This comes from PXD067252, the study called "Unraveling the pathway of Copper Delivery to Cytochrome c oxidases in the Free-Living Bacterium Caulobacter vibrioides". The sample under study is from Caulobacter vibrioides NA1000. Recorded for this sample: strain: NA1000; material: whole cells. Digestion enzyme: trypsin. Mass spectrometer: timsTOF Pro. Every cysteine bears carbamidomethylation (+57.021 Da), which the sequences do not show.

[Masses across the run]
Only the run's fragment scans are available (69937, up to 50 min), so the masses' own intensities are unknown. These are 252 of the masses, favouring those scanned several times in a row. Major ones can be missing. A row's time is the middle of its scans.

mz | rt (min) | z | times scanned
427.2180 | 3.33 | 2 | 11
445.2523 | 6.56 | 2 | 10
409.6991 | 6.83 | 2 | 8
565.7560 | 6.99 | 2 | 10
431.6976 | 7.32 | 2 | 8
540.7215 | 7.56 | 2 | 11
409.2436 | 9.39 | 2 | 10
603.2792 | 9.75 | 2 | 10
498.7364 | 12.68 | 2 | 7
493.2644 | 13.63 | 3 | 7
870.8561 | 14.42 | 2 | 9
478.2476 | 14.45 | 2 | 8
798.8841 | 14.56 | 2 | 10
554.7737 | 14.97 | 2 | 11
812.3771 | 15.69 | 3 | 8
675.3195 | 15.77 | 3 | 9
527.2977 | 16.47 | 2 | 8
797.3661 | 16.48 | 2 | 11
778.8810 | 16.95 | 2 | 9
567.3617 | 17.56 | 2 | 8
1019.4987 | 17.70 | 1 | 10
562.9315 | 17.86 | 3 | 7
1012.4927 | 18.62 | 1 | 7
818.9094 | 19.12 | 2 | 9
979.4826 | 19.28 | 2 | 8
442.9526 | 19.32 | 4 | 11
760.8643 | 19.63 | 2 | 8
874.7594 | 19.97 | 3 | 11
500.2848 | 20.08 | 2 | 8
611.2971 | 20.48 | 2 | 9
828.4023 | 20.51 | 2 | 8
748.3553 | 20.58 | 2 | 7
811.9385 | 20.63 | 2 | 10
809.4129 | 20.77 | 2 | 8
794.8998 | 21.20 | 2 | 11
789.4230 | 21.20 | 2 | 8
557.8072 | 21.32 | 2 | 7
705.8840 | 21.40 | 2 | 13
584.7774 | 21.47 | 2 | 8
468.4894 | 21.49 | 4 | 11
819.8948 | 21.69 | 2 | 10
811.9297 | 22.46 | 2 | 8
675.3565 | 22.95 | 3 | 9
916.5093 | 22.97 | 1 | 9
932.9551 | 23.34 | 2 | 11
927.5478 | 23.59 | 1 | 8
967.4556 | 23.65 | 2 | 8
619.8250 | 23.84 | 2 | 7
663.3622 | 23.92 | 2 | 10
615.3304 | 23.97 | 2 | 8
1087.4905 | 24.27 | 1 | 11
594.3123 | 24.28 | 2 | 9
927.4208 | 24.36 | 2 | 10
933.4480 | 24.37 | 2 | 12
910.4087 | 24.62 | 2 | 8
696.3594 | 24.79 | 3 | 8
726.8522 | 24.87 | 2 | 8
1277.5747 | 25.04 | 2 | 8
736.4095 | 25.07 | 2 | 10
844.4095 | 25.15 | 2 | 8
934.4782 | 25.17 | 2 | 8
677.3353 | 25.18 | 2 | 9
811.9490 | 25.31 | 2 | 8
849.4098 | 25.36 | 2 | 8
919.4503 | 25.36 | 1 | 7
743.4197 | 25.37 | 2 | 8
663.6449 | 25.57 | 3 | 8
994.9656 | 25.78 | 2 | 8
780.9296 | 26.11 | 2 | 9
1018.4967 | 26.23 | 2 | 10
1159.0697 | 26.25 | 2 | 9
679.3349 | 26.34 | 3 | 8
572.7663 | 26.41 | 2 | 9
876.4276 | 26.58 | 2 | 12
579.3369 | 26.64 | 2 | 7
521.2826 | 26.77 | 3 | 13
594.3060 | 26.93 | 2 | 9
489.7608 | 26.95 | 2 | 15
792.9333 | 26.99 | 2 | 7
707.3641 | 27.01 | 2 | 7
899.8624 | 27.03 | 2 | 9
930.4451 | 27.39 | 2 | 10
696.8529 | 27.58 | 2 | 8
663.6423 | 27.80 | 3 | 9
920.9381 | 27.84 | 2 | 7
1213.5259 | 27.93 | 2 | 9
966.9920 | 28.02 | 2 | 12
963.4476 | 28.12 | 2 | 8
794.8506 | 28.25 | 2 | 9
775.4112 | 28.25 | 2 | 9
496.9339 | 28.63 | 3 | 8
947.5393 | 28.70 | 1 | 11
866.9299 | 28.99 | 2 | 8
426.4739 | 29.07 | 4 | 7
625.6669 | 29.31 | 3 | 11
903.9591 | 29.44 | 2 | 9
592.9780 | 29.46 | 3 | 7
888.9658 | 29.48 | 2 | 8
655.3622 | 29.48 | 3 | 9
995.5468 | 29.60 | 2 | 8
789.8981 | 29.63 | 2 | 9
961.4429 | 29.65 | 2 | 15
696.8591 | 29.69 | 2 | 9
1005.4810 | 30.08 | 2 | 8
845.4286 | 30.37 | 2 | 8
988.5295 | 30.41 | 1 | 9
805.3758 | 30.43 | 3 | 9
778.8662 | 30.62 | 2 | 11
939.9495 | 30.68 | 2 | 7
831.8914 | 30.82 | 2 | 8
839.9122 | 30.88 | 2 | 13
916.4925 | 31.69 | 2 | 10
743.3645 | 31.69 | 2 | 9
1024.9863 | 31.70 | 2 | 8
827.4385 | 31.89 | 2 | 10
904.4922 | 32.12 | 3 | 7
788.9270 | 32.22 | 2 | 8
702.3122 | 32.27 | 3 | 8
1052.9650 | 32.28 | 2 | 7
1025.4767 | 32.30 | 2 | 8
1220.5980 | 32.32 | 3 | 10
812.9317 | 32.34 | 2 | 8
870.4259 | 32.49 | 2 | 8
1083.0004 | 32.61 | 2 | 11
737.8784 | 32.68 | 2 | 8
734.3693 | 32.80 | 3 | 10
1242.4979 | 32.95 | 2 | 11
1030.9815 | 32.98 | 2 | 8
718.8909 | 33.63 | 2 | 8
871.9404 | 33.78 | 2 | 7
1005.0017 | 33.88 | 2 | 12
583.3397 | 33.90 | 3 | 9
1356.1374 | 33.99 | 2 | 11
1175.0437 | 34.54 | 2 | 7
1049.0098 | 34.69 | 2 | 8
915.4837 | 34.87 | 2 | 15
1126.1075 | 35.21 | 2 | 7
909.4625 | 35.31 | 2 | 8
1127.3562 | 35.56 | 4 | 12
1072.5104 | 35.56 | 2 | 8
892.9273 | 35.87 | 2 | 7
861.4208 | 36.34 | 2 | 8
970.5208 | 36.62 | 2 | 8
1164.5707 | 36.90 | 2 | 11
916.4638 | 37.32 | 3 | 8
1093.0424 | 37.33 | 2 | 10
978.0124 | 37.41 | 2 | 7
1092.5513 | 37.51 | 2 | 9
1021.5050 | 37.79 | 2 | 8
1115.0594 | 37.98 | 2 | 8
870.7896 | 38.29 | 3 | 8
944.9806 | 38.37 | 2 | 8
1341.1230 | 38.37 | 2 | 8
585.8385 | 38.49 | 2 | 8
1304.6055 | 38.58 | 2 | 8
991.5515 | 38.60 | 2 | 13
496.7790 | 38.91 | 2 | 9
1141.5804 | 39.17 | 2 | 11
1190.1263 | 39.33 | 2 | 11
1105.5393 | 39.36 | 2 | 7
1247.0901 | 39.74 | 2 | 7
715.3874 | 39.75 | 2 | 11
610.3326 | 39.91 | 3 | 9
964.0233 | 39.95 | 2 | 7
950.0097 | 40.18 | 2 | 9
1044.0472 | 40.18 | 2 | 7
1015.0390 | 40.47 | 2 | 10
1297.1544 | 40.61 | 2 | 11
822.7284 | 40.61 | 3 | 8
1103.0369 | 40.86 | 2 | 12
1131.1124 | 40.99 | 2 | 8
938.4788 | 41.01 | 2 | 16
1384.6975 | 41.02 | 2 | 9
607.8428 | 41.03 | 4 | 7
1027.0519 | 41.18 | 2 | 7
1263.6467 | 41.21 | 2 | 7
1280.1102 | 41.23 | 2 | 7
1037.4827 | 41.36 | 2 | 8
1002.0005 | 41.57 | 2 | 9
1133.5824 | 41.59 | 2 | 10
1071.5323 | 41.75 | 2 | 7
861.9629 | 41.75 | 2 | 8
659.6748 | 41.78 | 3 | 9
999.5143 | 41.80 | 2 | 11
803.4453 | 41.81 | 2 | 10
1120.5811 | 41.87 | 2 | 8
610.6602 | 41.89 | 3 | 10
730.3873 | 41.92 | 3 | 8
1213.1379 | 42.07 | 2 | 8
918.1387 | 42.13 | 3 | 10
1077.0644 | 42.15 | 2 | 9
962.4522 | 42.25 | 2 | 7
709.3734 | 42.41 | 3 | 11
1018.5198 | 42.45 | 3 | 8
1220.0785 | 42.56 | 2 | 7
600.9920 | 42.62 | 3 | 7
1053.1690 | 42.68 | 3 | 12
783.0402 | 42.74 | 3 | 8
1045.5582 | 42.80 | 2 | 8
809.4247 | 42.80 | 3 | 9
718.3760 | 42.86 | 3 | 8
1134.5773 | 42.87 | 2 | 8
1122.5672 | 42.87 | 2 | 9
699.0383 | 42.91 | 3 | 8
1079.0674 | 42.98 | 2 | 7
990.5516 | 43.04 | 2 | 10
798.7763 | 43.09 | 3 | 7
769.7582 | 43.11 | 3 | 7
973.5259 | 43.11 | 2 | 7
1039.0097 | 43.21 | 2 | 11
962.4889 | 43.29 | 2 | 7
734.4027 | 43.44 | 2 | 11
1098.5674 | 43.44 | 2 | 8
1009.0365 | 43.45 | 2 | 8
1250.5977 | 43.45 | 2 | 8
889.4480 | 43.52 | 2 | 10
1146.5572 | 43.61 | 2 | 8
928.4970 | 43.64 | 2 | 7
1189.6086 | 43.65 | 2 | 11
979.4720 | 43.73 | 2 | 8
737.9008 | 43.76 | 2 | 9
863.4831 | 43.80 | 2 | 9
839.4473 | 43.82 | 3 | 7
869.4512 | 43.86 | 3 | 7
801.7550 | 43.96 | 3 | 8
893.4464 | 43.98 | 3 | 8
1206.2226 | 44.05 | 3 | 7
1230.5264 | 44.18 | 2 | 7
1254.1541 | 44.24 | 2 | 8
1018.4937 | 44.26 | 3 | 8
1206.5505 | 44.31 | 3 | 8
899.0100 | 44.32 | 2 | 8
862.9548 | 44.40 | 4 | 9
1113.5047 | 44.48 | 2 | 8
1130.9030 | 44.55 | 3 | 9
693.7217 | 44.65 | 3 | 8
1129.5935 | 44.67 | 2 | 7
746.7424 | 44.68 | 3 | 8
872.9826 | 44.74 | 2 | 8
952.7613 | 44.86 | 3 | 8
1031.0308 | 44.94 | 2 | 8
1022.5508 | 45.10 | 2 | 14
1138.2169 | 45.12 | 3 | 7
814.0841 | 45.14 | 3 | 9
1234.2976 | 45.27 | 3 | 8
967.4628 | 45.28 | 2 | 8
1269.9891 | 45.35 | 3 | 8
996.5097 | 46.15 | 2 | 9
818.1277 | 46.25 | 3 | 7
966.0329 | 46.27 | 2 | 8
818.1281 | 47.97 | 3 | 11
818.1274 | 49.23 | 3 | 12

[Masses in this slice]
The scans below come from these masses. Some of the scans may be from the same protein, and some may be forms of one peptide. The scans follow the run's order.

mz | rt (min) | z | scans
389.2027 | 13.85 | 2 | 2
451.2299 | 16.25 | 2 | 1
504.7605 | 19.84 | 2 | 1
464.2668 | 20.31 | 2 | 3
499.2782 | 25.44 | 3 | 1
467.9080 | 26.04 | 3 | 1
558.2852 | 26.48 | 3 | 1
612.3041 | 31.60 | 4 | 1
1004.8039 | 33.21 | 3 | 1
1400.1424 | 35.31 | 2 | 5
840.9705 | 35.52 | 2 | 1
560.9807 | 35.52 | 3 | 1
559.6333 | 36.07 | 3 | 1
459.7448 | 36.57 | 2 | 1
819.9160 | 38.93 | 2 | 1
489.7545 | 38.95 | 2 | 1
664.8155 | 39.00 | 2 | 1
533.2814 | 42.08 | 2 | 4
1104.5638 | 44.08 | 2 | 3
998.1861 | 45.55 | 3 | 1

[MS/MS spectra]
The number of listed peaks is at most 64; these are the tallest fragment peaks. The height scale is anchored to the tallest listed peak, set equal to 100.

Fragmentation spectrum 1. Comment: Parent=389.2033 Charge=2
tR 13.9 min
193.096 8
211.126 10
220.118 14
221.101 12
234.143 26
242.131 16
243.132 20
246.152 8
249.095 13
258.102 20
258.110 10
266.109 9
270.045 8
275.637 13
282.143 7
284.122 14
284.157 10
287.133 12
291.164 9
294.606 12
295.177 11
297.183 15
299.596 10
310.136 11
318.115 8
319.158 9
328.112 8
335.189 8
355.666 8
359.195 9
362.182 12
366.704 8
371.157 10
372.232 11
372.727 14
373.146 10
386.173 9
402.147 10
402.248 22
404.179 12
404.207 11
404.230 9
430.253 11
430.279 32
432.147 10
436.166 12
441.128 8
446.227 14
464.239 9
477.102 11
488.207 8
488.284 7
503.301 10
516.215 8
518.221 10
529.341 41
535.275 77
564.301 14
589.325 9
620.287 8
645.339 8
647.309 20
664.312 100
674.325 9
Peptide: LEAETSK
Estimated probability: 98%
Protein: TonB-dependent outer membrane receptor (CCNA_01155, A0A0H3C8S1)
Annotation:
234.143: y2
243.132: b2
335.189: y3
446.227: y4-H2O
464.239: y4
535.275: y5
664.312: y6

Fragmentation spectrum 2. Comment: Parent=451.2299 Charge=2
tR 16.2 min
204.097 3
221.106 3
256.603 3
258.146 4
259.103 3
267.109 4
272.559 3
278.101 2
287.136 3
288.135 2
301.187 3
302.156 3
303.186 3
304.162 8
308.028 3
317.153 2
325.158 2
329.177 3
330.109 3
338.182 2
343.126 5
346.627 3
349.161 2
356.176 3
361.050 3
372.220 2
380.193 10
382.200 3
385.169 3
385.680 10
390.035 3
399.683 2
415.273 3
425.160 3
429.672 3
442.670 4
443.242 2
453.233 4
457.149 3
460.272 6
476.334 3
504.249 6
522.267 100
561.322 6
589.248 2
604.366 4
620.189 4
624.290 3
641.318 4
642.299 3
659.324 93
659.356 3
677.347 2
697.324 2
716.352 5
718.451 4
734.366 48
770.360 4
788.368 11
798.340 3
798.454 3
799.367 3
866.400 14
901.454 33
Peptide: LEHAFER
Estimated probability: 98%
Protein: Probable peptidoglycan D,D-transpeptidase FtsI (ftsI, B8H0A0)
Annotation:
267.109: internal-EH
287.136: y2-NH3
304.162: y2
380.193: b3
385.680: y6-H2O++
522.267: y4
641.318: y5-H2O
642.299: y5-NH3
659.324: y5
770.360: y6-H2O
788.368: y6
901.454: parent

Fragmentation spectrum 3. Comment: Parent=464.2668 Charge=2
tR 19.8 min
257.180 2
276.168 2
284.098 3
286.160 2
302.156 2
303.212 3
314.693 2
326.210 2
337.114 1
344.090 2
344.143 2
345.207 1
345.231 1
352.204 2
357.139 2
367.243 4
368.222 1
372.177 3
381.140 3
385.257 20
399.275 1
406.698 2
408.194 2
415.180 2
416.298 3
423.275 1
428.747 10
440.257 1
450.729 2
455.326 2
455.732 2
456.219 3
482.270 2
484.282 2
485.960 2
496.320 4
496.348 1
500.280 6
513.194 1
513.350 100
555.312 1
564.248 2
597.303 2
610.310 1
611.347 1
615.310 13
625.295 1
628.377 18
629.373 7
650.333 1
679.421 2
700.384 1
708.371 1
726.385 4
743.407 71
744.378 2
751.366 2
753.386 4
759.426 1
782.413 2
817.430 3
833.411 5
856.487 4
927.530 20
Peptide: ALDDPIRK
Estimated probability: 99%
Protein: Probable peptidoglycan D,D-transpeptidase FtsI (ftsI, B8H0A0)
Annotation:
257.180: y4++
303.212: y2
314.693: y5++
344.143: internal-LDD
367.243: internal-PIR
399.275: y3-NH3
415.180: b4
416.298: y3
428.747: y7++
482.270: internal-DPIR
496.320: y4-NH3
513.350: y4
611.347: y5-NH3
628.377: y5
726.385: y6-NH3
743.407: y6
856.487: y7
927.530: parent

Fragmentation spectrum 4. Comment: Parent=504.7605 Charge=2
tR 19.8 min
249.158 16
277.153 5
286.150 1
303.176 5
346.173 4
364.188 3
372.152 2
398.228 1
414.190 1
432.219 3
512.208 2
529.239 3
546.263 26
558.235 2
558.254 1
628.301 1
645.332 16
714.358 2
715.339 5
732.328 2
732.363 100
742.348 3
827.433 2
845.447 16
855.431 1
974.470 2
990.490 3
Peptide: YLSVNEQR
Estimated probability: 99%
Protein: LptE superfamily protein (CCNA_03866, A0A0H3CG81)
Annotation:
249.158: a2
277.153: b2
286.150: y2-NH3
303.176: y2
346.173: b3-H2O
364.188: b3
372.152: internal-NEQ
432.219: y3
529.239: y4-NH3
546.263: y4
628.301: y5-NH3
645.332: y5
714.358: y6-H2O
715.339: y6-NH3
732.363: y6
827.433: y7-H2O
845.447: y7

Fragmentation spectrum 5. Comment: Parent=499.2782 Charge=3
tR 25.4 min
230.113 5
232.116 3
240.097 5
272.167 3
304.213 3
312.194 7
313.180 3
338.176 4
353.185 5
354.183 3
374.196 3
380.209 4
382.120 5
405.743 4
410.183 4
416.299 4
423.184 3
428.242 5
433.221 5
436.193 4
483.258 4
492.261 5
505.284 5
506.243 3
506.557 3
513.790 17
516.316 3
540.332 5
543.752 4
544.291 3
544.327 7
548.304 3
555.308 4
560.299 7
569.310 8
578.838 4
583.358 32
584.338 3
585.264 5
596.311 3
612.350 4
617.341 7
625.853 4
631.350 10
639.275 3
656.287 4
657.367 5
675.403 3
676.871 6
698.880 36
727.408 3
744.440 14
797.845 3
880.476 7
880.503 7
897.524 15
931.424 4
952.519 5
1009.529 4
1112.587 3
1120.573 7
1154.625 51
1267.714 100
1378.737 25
Peptide: VELQESARPLTPR
Estimated probability: 99%
Protein: Probable peptidoglycan D,D-transpeptidase FtsI (ftsI, B8H0A0)
Annotation:
272.167: y2
312.194: internal-PLT
405.743: y7++
505.284: y9-NH3++
513.790: y9++
569.310: y10-NH3++
583.358: y5
625.853: y11-NH3++
698.880: y12++
880.503: y8-NH3
897.524: y8
1009.529: y9-NH3
1154.625: y10
1267.714: y11
1378.737: y12-H2O

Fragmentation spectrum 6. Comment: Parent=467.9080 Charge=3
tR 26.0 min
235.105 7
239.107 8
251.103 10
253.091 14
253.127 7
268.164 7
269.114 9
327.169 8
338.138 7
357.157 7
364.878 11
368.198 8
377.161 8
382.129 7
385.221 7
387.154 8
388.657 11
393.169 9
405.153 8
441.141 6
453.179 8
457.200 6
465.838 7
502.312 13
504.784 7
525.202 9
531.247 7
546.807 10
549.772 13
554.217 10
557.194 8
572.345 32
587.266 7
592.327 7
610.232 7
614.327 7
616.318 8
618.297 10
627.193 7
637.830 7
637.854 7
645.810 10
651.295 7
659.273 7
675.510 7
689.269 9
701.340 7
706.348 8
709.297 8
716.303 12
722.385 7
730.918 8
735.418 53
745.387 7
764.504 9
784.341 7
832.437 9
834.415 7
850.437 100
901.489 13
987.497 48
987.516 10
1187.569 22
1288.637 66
Peptide: LTAEHDYAVNLR
Estimated probability: 99%
Protein: Conserved hypothetical membrane protein (CCNA_03059, A0A0H3CBA6)
Annotation:
235.105: internal-YA
253.091: internal-HD
268.164: b3-H2O
385.221: y3-NH3
549.772: y9-H2O++
572.345: y5
735.418: y6
832.437: y7-H2O
850.437: y7
987.497: y8
1187.569: y10
1288.637: y11

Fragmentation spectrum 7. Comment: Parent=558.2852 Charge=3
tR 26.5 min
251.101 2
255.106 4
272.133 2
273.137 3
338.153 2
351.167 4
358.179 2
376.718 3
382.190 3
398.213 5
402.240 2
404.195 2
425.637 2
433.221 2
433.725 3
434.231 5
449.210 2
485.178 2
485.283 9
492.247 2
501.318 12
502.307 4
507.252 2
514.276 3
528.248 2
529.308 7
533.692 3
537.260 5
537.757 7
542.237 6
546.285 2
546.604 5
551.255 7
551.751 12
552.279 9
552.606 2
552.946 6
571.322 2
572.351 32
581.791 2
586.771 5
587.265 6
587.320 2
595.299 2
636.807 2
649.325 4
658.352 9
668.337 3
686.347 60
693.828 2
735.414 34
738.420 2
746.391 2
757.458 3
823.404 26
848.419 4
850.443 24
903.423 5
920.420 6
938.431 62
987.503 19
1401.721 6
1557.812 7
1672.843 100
Relative to scan 6, the neutral mass is about 271.13 Da heavier. The peaks in common include scan 6's y5, y6, y7 and y8.
Peptide: DRLTAEHDYAVNLR
Estimated probability: 99%
Protein: Conserved hypothetical membrane protein (CCNA_03059, A0A0H3CBA6)
Annotation:
255.106: b2-NH3
272.133: b2
402.240: y3
501.318: y4
551.255: b9++
552.279: parent-H2O+++
552.606: parent-NH3+++
572.351: y5
586.771: b10++
658.352: a6
668.337: b6-H2O
686.347: b6
735.414: y6
823.404: b7
850.443: y7
920.420: b8-H2O
938.431: b8
987.503: y8
1401.721: y12
1557.812: y13
1672.843: parent

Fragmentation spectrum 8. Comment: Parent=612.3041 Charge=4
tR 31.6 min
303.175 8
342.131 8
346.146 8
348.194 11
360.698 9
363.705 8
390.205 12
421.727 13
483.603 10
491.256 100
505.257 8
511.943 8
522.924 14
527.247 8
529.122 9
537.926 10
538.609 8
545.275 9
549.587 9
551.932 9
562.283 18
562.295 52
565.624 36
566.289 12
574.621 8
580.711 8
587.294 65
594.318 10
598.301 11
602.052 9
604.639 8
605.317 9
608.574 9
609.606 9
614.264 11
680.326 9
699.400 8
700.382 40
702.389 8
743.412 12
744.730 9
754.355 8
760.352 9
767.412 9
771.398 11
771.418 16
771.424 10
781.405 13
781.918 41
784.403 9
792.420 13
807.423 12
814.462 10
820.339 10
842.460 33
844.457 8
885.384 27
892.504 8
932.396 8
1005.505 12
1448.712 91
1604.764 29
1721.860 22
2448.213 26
Peptide: ERFPGIAAPHKEDICYATTNR
Estimated probability: 99%
Protein: 4-hydroxy-3-methylbut-2-enyl diphosphate reductase (ispH, Q9A345)
Annotation:
390.205: y3
421.727: b8++
491.256: y4
545.275: y5-NH3
562.295: y5
574.621: b15+++
587.294: b5
594.318: b11-NH3++
700.382: b6
754.355: y12++
771.418: b7
781.405: b14++
814.462: a8
842.460: b8
885.384: y7
1448.712: b13
1604.764: y13
1721.860: b15

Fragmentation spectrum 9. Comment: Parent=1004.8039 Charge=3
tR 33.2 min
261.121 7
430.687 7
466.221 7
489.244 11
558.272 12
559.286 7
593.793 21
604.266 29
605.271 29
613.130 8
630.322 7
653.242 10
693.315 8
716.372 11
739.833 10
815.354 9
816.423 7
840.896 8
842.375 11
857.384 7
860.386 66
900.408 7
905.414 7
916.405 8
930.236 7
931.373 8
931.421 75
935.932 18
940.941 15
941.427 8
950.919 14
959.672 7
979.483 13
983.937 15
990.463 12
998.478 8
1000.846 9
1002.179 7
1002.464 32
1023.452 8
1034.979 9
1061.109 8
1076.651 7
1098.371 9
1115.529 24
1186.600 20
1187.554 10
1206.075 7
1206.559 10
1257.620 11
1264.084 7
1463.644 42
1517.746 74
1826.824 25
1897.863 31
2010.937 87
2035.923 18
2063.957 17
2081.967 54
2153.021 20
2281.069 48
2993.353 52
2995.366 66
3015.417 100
Peptide: GRTDVSVTYDSADQPYAAIAAQQDGQER
Estimated probability: 90%
Protein: LptE superfamily protein (CCNA_03866, A0A0H3CG81)
Annotation:
466.221: y8++
489.244: y4
558.272: y10++
593.793: y11++
604.266: y5
739.833: b14-NH3++
816.423: b8
842.375: y7-H2O
860.386: y7
905.414: b17-NH3++
931.421: y8
979.483: b9
1002.464: y9
1115.529: y10
1186.600: y11
1257.620: y12
1517.746: y14
1826.824: b17
1897.863: b18
2010.937: b19
2063.957: b20-H2O
2081.967: b20
2153.021: b21
2281.069: b22

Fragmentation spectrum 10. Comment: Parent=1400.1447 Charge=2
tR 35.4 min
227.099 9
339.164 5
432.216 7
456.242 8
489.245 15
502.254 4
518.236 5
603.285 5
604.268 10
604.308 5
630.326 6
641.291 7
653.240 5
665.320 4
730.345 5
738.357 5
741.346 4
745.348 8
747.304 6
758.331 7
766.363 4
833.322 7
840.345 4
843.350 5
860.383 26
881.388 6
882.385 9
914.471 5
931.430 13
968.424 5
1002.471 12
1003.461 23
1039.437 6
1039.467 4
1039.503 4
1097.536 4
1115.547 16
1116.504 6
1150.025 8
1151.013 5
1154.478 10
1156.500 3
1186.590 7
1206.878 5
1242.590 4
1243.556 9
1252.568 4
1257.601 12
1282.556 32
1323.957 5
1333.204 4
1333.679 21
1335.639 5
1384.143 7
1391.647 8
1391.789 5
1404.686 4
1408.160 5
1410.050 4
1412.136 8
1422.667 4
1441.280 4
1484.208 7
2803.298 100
Against scan 9, this peptide measures about 213.12 Da lighter. Recurring here: that scan's y4, y5, y7, y8, y9, y10, y11 and y12. Moved by the same mass: that scan's b9 to 766.363 (b7 here).
Peptide: TDVSVTYDSADQPYAAIAAQQDGQER
Estimated probability: 99%
Protein: LptE superfamily protein (CCNA_03866, A0A0H3CG81)
Annotation:
432.216: y3
489.245: y4
502.254: b5
604.268: y5
766.363: b7
843.350: y7-NH3
860.383: y7
881.388: b8
931.430: y8
968.424: b9
1002.471: y9
1039.467: b10
1097.536: y10-H2O
1115.547: y10
1154.478: b11
1186.590: y11
1242.590: y23++
1257.601: y12
1282.556: b12
1391.647: parent-NH3++

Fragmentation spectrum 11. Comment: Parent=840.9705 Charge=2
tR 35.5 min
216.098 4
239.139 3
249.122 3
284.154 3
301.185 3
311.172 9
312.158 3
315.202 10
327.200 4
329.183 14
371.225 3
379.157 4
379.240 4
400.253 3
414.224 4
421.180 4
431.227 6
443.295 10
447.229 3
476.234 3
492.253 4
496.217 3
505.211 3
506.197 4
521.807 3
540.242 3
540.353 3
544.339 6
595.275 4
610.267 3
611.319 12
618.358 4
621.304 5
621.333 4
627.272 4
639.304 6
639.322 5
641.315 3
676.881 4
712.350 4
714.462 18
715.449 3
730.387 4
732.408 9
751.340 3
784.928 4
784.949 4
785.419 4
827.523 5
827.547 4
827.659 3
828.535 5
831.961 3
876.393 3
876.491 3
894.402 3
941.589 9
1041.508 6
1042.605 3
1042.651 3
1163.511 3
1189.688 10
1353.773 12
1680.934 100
Peptide: LSQYFTNLGLTKPAK
Estimated probability: 99%
Protein: Probable peptidoglycan D,D-transpeptidase FtsI (ftsI, B8H0A0)
Annotation:
301.185: a3
311.172: b3-H2O
312.158: b3-NH3
315.202: y3
327.200: internal-TKP
329.183: b3
400.253: internal-GLTK
443.295: y4
492.253: b4
521.807: y10++
540.242: internal-QYFT
544.339: y5
611.319: a5
621.304: b5-H2O
639.322: b5
676.881: y12++
714.462: y7
732.408: b13++
827.547: y8
831.961: parent-H2O++
941.589: y9
1042.605: y10
1189.688: y11
1680.934: parent

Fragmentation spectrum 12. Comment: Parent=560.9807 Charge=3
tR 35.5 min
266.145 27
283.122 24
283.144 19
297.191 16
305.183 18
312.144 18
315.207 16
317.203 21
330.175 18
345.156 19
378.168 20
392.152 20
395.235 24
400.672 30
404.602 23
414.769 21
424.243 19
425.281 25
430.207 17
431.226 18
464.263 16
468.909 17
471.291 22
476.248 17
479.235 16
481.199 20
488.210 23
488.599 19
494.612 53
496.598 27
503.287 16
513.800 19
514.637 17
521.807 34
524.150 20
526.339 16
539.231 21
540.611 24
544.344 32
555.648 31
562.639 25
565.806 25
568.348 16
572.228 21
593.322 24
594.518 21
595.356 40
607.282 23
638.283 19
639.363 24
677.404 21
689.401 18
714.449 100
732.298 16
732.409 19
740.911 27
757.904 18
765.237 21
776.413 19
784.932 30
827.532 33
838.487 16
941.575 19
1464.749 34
The same neutral mass as scan 11, at another charge and at about the same time. The peaks in common include that scan's y5, y7, y8 and y9.
Peptide: LSQYFTNLGLTKPAK
Estimated probability: 99%
Protein: Probable peptidoglycan D,D-transpeptidase FtsI (ftsI, B8H0A0)
Annotation:
297.191: y3-H2O
471.291: y9++
476.248: internal-FTNL
526.339: y5-H2O
544.344: y5
714.449: y7
740.911: y13++
827.532: y8
941.575: y9

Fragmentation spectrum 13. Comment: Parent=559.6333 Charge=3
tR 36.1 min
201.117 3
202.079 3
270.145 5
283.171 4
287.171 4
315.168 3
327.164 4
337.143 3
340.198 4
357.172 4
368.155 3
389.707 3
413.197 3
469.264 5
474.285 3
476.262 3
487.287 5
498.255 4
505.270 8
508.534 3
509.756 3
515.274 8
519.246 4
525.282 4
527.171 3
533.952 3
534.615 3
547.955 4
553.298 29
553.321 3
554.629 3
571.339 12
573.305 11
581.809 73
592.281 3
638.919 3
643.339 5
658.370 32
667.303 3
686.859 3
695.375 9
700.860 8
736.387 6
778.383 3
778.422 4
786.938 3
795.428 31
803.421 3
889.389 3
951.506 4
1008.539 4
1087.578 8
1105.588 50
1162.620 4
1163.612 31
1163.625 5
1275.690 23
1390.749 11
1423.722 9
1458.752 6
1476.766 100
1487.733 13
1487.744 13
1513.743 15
Peptide: SLSNLGPGGVHSPLWR
Estimated probability: 99%
Protein: Probable peptidoglycan D,D-transpeptidase FtsI (ftsI, B8H0A0)
Annotation:
270.145: b3-H2O
315.168: internal-LSN
389.707: y6-NH3++
474.285: y3
476.262: y8++
487.287: a5
498.255: b5-NH3
515.274: b5
553.298: y10++
553.321: y4-H2O
571.339: y4
573.305: y11-NH3++
581.809: y11++
658.370: y5
686.859: y13-NH3++
695.375: y13++
795.428: y6
951.506: y8
1008.539: y9
1087.578: y10-H2O
1105.588: y10
1162.620: y11
1163.625: y11 M+1
1275.690: y12
1458.752: y14-H2O
1476.766: y14

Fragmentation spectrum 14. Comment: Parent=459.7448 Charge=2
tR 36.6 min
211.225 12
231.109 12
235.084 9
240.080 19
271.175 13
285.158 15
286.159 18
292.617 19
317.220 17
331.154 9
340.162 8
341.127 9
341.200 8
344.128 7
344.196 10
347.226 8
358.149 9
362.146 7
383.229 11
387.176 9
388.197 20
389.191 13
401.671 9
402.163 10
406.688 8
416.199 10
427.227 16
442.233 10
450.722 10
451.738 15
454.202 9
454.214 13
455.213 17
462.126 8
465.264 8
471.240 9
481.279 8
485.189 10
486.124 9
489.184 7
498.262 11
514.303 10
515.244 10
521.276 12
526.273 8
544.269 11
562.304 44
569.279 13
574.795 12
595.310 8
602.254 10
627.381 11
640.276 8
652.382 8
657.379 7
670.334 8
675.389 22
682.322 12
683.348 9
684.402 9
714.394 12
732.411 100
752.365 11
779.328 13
Peptide: WGINMIGK
Estimated probability: 99%
Protein: TonB-dependent outer membrane receptor (CCNA_01155, A0A0H3C8S1)
Annotation:
285.158: internal-GIN
317.220: y3
416.199: internal-GINM
454.214: b4-NH3
471.240: b4
562.304: y5
675.389: y6
732.411: y7

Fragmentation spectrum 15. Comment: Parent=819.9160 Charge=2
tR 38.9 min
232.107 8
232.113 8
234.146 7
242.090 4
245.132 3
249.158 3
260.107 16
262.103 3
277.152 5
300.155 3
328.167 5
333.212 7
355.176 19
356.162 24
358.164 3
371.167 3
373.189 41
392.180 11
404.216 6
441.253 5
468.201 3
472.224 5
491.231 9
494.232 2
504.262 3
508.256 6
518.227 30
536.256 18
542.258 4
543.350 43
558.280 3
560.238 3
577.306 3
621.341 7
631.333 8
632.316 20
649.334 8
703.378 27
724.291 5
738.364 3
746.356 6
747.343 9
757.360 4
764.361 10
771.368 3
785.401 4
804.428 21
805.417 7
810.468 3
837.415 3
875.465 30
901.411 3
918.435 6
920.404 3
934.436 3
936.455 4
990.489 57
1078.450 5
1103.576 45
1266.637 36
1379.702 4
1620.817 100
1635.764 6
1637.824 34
Peptide: QMIYLDATCPLVSK
Estimated probability: 99%
Protein: 4-hydroxy-3-methylbut-2-enyl diphosphate reductase (ispH, Q9A345)
Annotation:
232.113: a2
234.146: y2
245.132: internal-MI
249.158: internal-IY-CO
260.107: b2
277.152: internal-IY
300.155: internal-LDA
333.212: y3
355.176: b3-H2O
356.162: b3-NH3
373.189: b3
392.180: internal-YLD
472.224: internal-TCPL
508.256: a4
536.256: b4
543.350: y5
621.341: a5
631.333: b5-H2O
632.316: b5-NH3
649.334: b5
703.378: y6
746.356: b6-H2O
747.343: b6-NH3
764.361: b6
804.428: y7
875.465: y8
918.435: b8-H2O
936.455: b8
990.489: y9
1103.576: y10
1266.637: y11
1379.702: y12

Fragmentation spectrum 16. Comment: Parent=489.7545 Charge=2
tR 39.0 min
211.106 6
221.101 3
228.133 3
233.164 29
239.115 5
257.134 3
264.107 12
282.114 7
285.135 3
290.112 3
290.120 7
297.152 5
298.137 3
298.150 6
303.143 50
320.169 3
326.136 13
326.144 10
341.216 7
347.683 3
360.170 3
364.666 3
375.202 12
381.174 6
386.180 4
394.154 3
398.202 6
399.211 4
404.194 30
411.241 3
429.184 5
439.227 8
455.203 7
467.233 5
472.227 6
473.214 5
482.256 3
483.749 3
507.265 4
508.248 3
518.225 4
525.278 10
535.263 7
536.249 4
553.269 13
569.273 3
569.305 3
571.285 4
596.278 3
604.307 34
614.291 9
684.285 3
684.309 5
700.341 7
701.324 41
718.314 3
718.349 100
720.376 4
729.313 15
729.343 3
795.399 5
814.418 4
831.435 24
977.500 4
Peptide: FLNISTHF
Estimated probability: 99%
Protein: TonB-dependent outer membrane receptor (CCNA_01155, A0A0H3C8S1)
Annotation:
221.101: internal-TH-H2O
228.133: internal-LN
233.164: a2
239.115: internal-TH
285.135: y2-H2O
303.143: y2
326.144: internal-STH
341.216: internal-LNI
375.202: b3
386.180: y3-H2O
404.194: y3
439.227: internal-ISTH
473.214: y4-H2O
604.307: y5
700.341: y6-H2O
701.324: y6-NH3
718.349: y6
831.435: y7

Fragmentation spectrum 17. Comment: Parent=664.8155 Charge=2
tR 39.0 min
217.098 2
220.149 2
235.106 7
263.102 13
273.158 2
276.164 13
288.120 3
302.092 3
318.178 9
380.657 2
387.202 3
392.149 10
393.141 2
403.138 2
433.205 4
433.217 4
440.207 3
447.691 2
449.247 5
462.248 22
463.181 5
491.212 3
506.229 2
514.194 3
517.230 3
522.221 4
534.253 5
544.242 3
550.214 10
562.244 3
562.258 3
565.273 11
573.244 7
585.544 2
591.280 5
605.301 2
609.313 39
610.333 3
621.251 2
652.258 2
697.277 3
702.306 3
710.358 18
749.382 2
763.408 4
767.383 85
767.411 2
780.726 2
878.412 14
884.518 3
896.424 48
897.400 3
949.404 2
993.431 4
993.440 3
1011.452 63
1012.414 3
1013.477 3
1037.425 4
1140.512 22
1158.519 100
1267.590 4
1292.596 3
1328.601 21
Peptide: AVFDEGTFWTR
Estimated probability: 99%
Protein: Conserved hypothetical membrane protein (CCNA_03059, A0A0H3CBA6)
Annotation:
235.106: internal-FD-CO
263.102: internal-FD
276.164: y2
288.120: internal-EGT
318.178: b3
433.205: b4
440.207: y7-NH3++
462.248: y3
491.212: internal-VFDE
506.229: y8++
534.253: a5
544.242: b5-H2O
562.244: b5
609.313: y4
702.306: b7-H2O
710.358: y5
749.382: y6-H2O
767.383: y6
878.412: y7-H2O
896.424: y7
993.440: y8-H2O
1011.452: y8
1140.512: y9-H2O
1158.519: y9

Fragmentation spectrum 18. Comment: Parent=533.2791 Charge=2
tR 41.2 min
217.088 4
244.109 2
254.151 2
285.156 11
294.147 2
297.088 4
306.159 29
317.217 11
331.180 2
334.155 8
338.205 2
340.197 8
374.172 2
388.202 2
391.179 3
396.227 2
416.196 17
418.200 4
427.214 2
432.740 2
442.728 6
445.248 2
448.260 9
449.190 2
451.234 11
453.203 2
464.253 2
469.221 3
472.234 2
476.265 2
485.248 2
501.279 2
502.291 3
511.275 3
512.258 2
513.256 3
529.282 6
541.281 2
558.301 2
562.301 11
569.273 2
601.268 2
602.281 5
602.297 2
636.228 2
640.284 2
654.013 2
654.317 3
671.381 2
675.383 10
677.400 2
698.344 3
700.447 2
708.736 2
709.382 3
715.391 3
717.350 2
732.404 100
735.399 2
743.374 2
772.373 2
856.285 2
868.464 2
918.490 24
Compared with scan 14, the neutral mass is about 147.07 Da heavier. Recurring here: that scan's y3, y5, y6 and y7.
Peptide: FWGINMIGK
Estimated probability: 99%
Protein: TonB-dependent outer membrane receptor (CCNA_01155, A0A0H3C8S1)
Annotation:
244.109: internal-WG
285.156: internal-GIN
306.159: a2
317.217: y3
334.155: b2
391.179: b3
416.196: internal-GINM
448.260: y4
451.234: y8-NH3++
562.301: y5
601.268: b5-NH3
675.383: y6
715.391: y7-NH3
732.404: y7
918.490: y8

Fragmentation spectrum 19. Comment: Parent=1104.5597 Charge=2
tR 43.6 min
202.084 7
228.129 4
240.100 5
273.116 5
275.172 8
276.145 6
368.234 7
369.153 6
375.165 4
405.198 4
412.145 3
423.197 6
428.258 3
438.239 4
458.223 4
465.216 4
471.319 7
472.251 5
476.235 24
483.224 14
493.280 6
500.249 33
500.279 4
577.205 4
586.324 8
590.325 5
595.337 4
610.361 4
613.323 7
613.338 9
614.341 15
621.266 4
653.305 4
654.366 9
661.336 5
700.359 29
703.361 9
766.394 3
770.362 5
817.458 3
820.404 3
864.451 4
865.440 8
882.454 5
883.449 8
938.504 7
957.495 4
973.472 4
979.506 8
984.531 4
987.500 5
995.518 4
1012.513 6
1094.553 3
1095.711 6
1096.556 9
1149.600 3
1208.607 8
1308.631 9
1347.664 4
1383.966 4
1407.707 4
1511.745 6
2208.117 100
Peptide: not identified

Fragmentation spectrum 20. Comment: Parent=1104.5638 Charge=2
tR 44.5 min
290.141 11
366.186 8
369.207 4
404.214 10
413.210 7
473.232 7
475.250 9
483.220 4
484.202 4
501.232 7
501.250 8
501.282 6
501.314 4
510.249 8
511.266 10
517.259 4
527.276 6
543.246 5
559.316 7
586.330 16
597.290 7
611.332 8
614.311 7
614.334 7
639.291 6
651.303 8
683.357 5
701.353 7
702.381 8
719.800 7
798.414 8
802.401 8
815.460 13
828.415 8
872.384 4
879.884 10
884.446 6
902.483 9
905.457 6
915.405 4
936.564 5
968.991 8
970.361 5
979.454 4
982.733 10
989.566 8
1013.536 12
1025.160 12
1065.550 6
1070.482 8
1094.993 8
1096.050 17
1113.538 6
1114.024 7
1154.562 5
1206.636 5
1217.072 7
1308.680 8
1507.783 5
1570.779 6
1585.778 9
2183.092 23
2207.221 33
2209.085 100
Peptide: NASN[+0.9840]LISTVTNNYINIAEQK
Estimated probability: 65%
Not ruled out: N[+0.9840]ASNLISTVTNNYINIAEQK [20%]; none of these [15%]
These differ only in where the modification sits.
Protein: TonB-dependent outer membrane receptor (CCNA_01155, A0A0H3C8S1)
Annotation (first sequence):
404.214: y3
475.250: y4
483.220: b5-H2O
484.202: b5-NH3
501.232: b5
597.290: b6-NH3
614.311: b6
701.353: b7
702.381: y6
802.401: b8
815.460: y7
884.446: b9-NH3
902.483: y16-NH3++
1096.050: parent-NH3++
1507.783: y13

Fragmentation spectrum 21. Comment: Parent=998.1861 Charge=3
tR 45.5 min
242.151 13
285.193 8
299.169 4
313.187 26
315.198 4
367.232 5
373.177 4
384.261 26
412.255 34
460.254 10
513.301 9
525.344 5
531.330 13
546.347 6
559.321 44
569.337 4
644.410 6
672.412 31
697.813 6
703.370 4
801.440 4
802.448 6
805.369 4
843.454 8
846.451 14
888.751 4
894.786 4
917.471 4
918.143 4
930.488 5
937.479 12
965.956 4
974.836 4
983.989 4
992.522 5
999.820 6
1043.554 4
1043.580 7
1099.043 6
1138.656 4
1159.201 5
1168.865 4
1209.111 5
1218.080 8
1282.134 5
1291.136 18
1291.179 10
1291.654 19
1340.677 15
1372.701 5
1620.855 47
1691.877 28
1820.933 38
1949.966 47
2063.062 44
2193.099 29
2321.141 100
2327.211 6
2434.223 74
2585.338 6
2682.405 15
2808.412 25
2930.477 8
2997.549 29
Peptide: ALGAVFIEELEEAPDDRPVVFSAHGVPK
Estimated probability: 90%
Protein: 4-hydroxy-3-methylbut-2-enyl diphosphate reductase (ispH, Q9A345)
Annotation:
242.151: b3
285.193: a4
313.187: b4
384.261: a5
412.255: b5
531.330: a6
559.321: b6
644.410: a7
672.412: b7
801.440: b8
846.451: y16++
930.488: b9
992.522: parent-NH3+++
1043.580: b10
1209.111: y22-NH3++
1282.134: y23-H2O++
1291.136: y23++
1340.677: y24++
1372.701: b13
1620.855: y15
1691.877: y16
1820.933: y17
1949.966: y18
2063.062: y19
2321.141: y21
2434.223: y22
2808.412: y26

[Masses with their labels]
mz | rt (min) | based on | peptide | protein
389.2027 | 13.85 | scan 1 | LEAETSK | TonB-dependent outer membrane receptor (A0A0H3C8S1)
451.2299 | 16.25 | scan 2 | LEHAFER | ftsI
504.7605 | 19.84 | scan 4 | YLSVNEQR | LptE superfamily protein (A0A0H3CG81)
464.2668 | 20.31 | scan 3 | ALDDPIRK | ftsI
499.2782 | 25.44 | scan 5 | VELQESARPLTPR | ftsI
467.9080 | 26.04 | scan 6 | LTAEHDYAVNLR | Conserved hypothetical membrane protein (A0A0H3CBA6)
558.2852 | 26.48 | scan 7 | DRLTAEHDYAVNLR | Conserved hypothetical membrane protein (A0A0H3CBA6)
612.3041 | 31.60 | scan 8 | ERFPGIAAPHKEDICYATTNR | ispH
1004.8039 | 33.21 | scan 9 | GRTDVSVTYDSADQPYAAIAAQQDGQER | LptE superfamily protein (A0A0H3CG81)
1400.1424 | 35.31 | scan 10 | TDVSVTYDSADQPYAAIAAQQDGQER | LptE superfamily protein (A0A0H3CG81)
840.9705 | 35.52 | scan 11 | LSQYFTNLGLTKPAK | ftsI
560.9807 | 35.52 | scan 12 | LSQYFTNLGLTKPAK | ftsI
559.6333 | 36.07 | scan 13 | SLSNLGPGGVHSPLWR | ftsI
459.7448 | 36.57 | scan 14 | WGINMIGK | TonB-dependent outer membrane receptor (A0A0H3C8S1)
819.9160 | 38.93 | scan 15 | QMIYLDATCPLVSK | ispH
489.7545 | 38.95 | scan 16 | FLNISTHF | TonB-dependent outer membrane receptor (A0A0H3C8S1)
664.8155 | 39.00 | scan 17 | AVFDEGTFWTR | Conserved hypothetical membrane protein (A0A0H3CBA6)
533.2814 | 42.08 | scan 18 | FWGINMIGK | TonB-dependent outer membrane receptor (A0A0H3C8S1)
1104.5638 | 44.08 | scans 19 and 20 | NASN[+0.9840]LISTVTNNYINIAEQK (site uncertain) | TonB-dependent outer membrane receptor (A0A0H3C8S1)
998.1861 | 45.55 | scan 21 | ALGAVFIEELEEAPDDRPVVFSAHGVPK | ispH

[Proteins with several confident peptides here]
- Scans 1, 14, 16, 18 and 20: 5 peptides of TonB-dependent outer membrane receptor (CCNA_01155, A0A0H3C8S1). These scans cover residues 725-731, 791-810, 879-887 and 970-977 of its 977 residues.
- Scans 2, 3, 5, 11, 12 and 13: 5 peptides of Probable peptidoglycan D,D-transpeptidase FtsI (ftsI, B8H0A0). These scans cover residues 2-17, 26-32, 205-212 and 367-394 of its 589 residues.
- Scans 4, 9 and 10: 3 peptides of LptE superfamily protein (CCNA_03866, A0A0H3CG81). These scans cover residues 73-80 and 116-143 of its 166 residues.
- Scans 6, 7 and 17: 3 peptides of Conserved hypothetical membrane protein (CCNA_03059, A0A0H3CBA6). These scans cover residues 42-52 and 125-138 of its 185 residues.
- Scans 8, 15 and 21: 3 peptides of 4-hydroxy-3-methylbut-2-enyl diphosphate reductase (ispH, Q9A345). These scans cover residues 61-88, 98-111 and 191-211 of its 319 residues.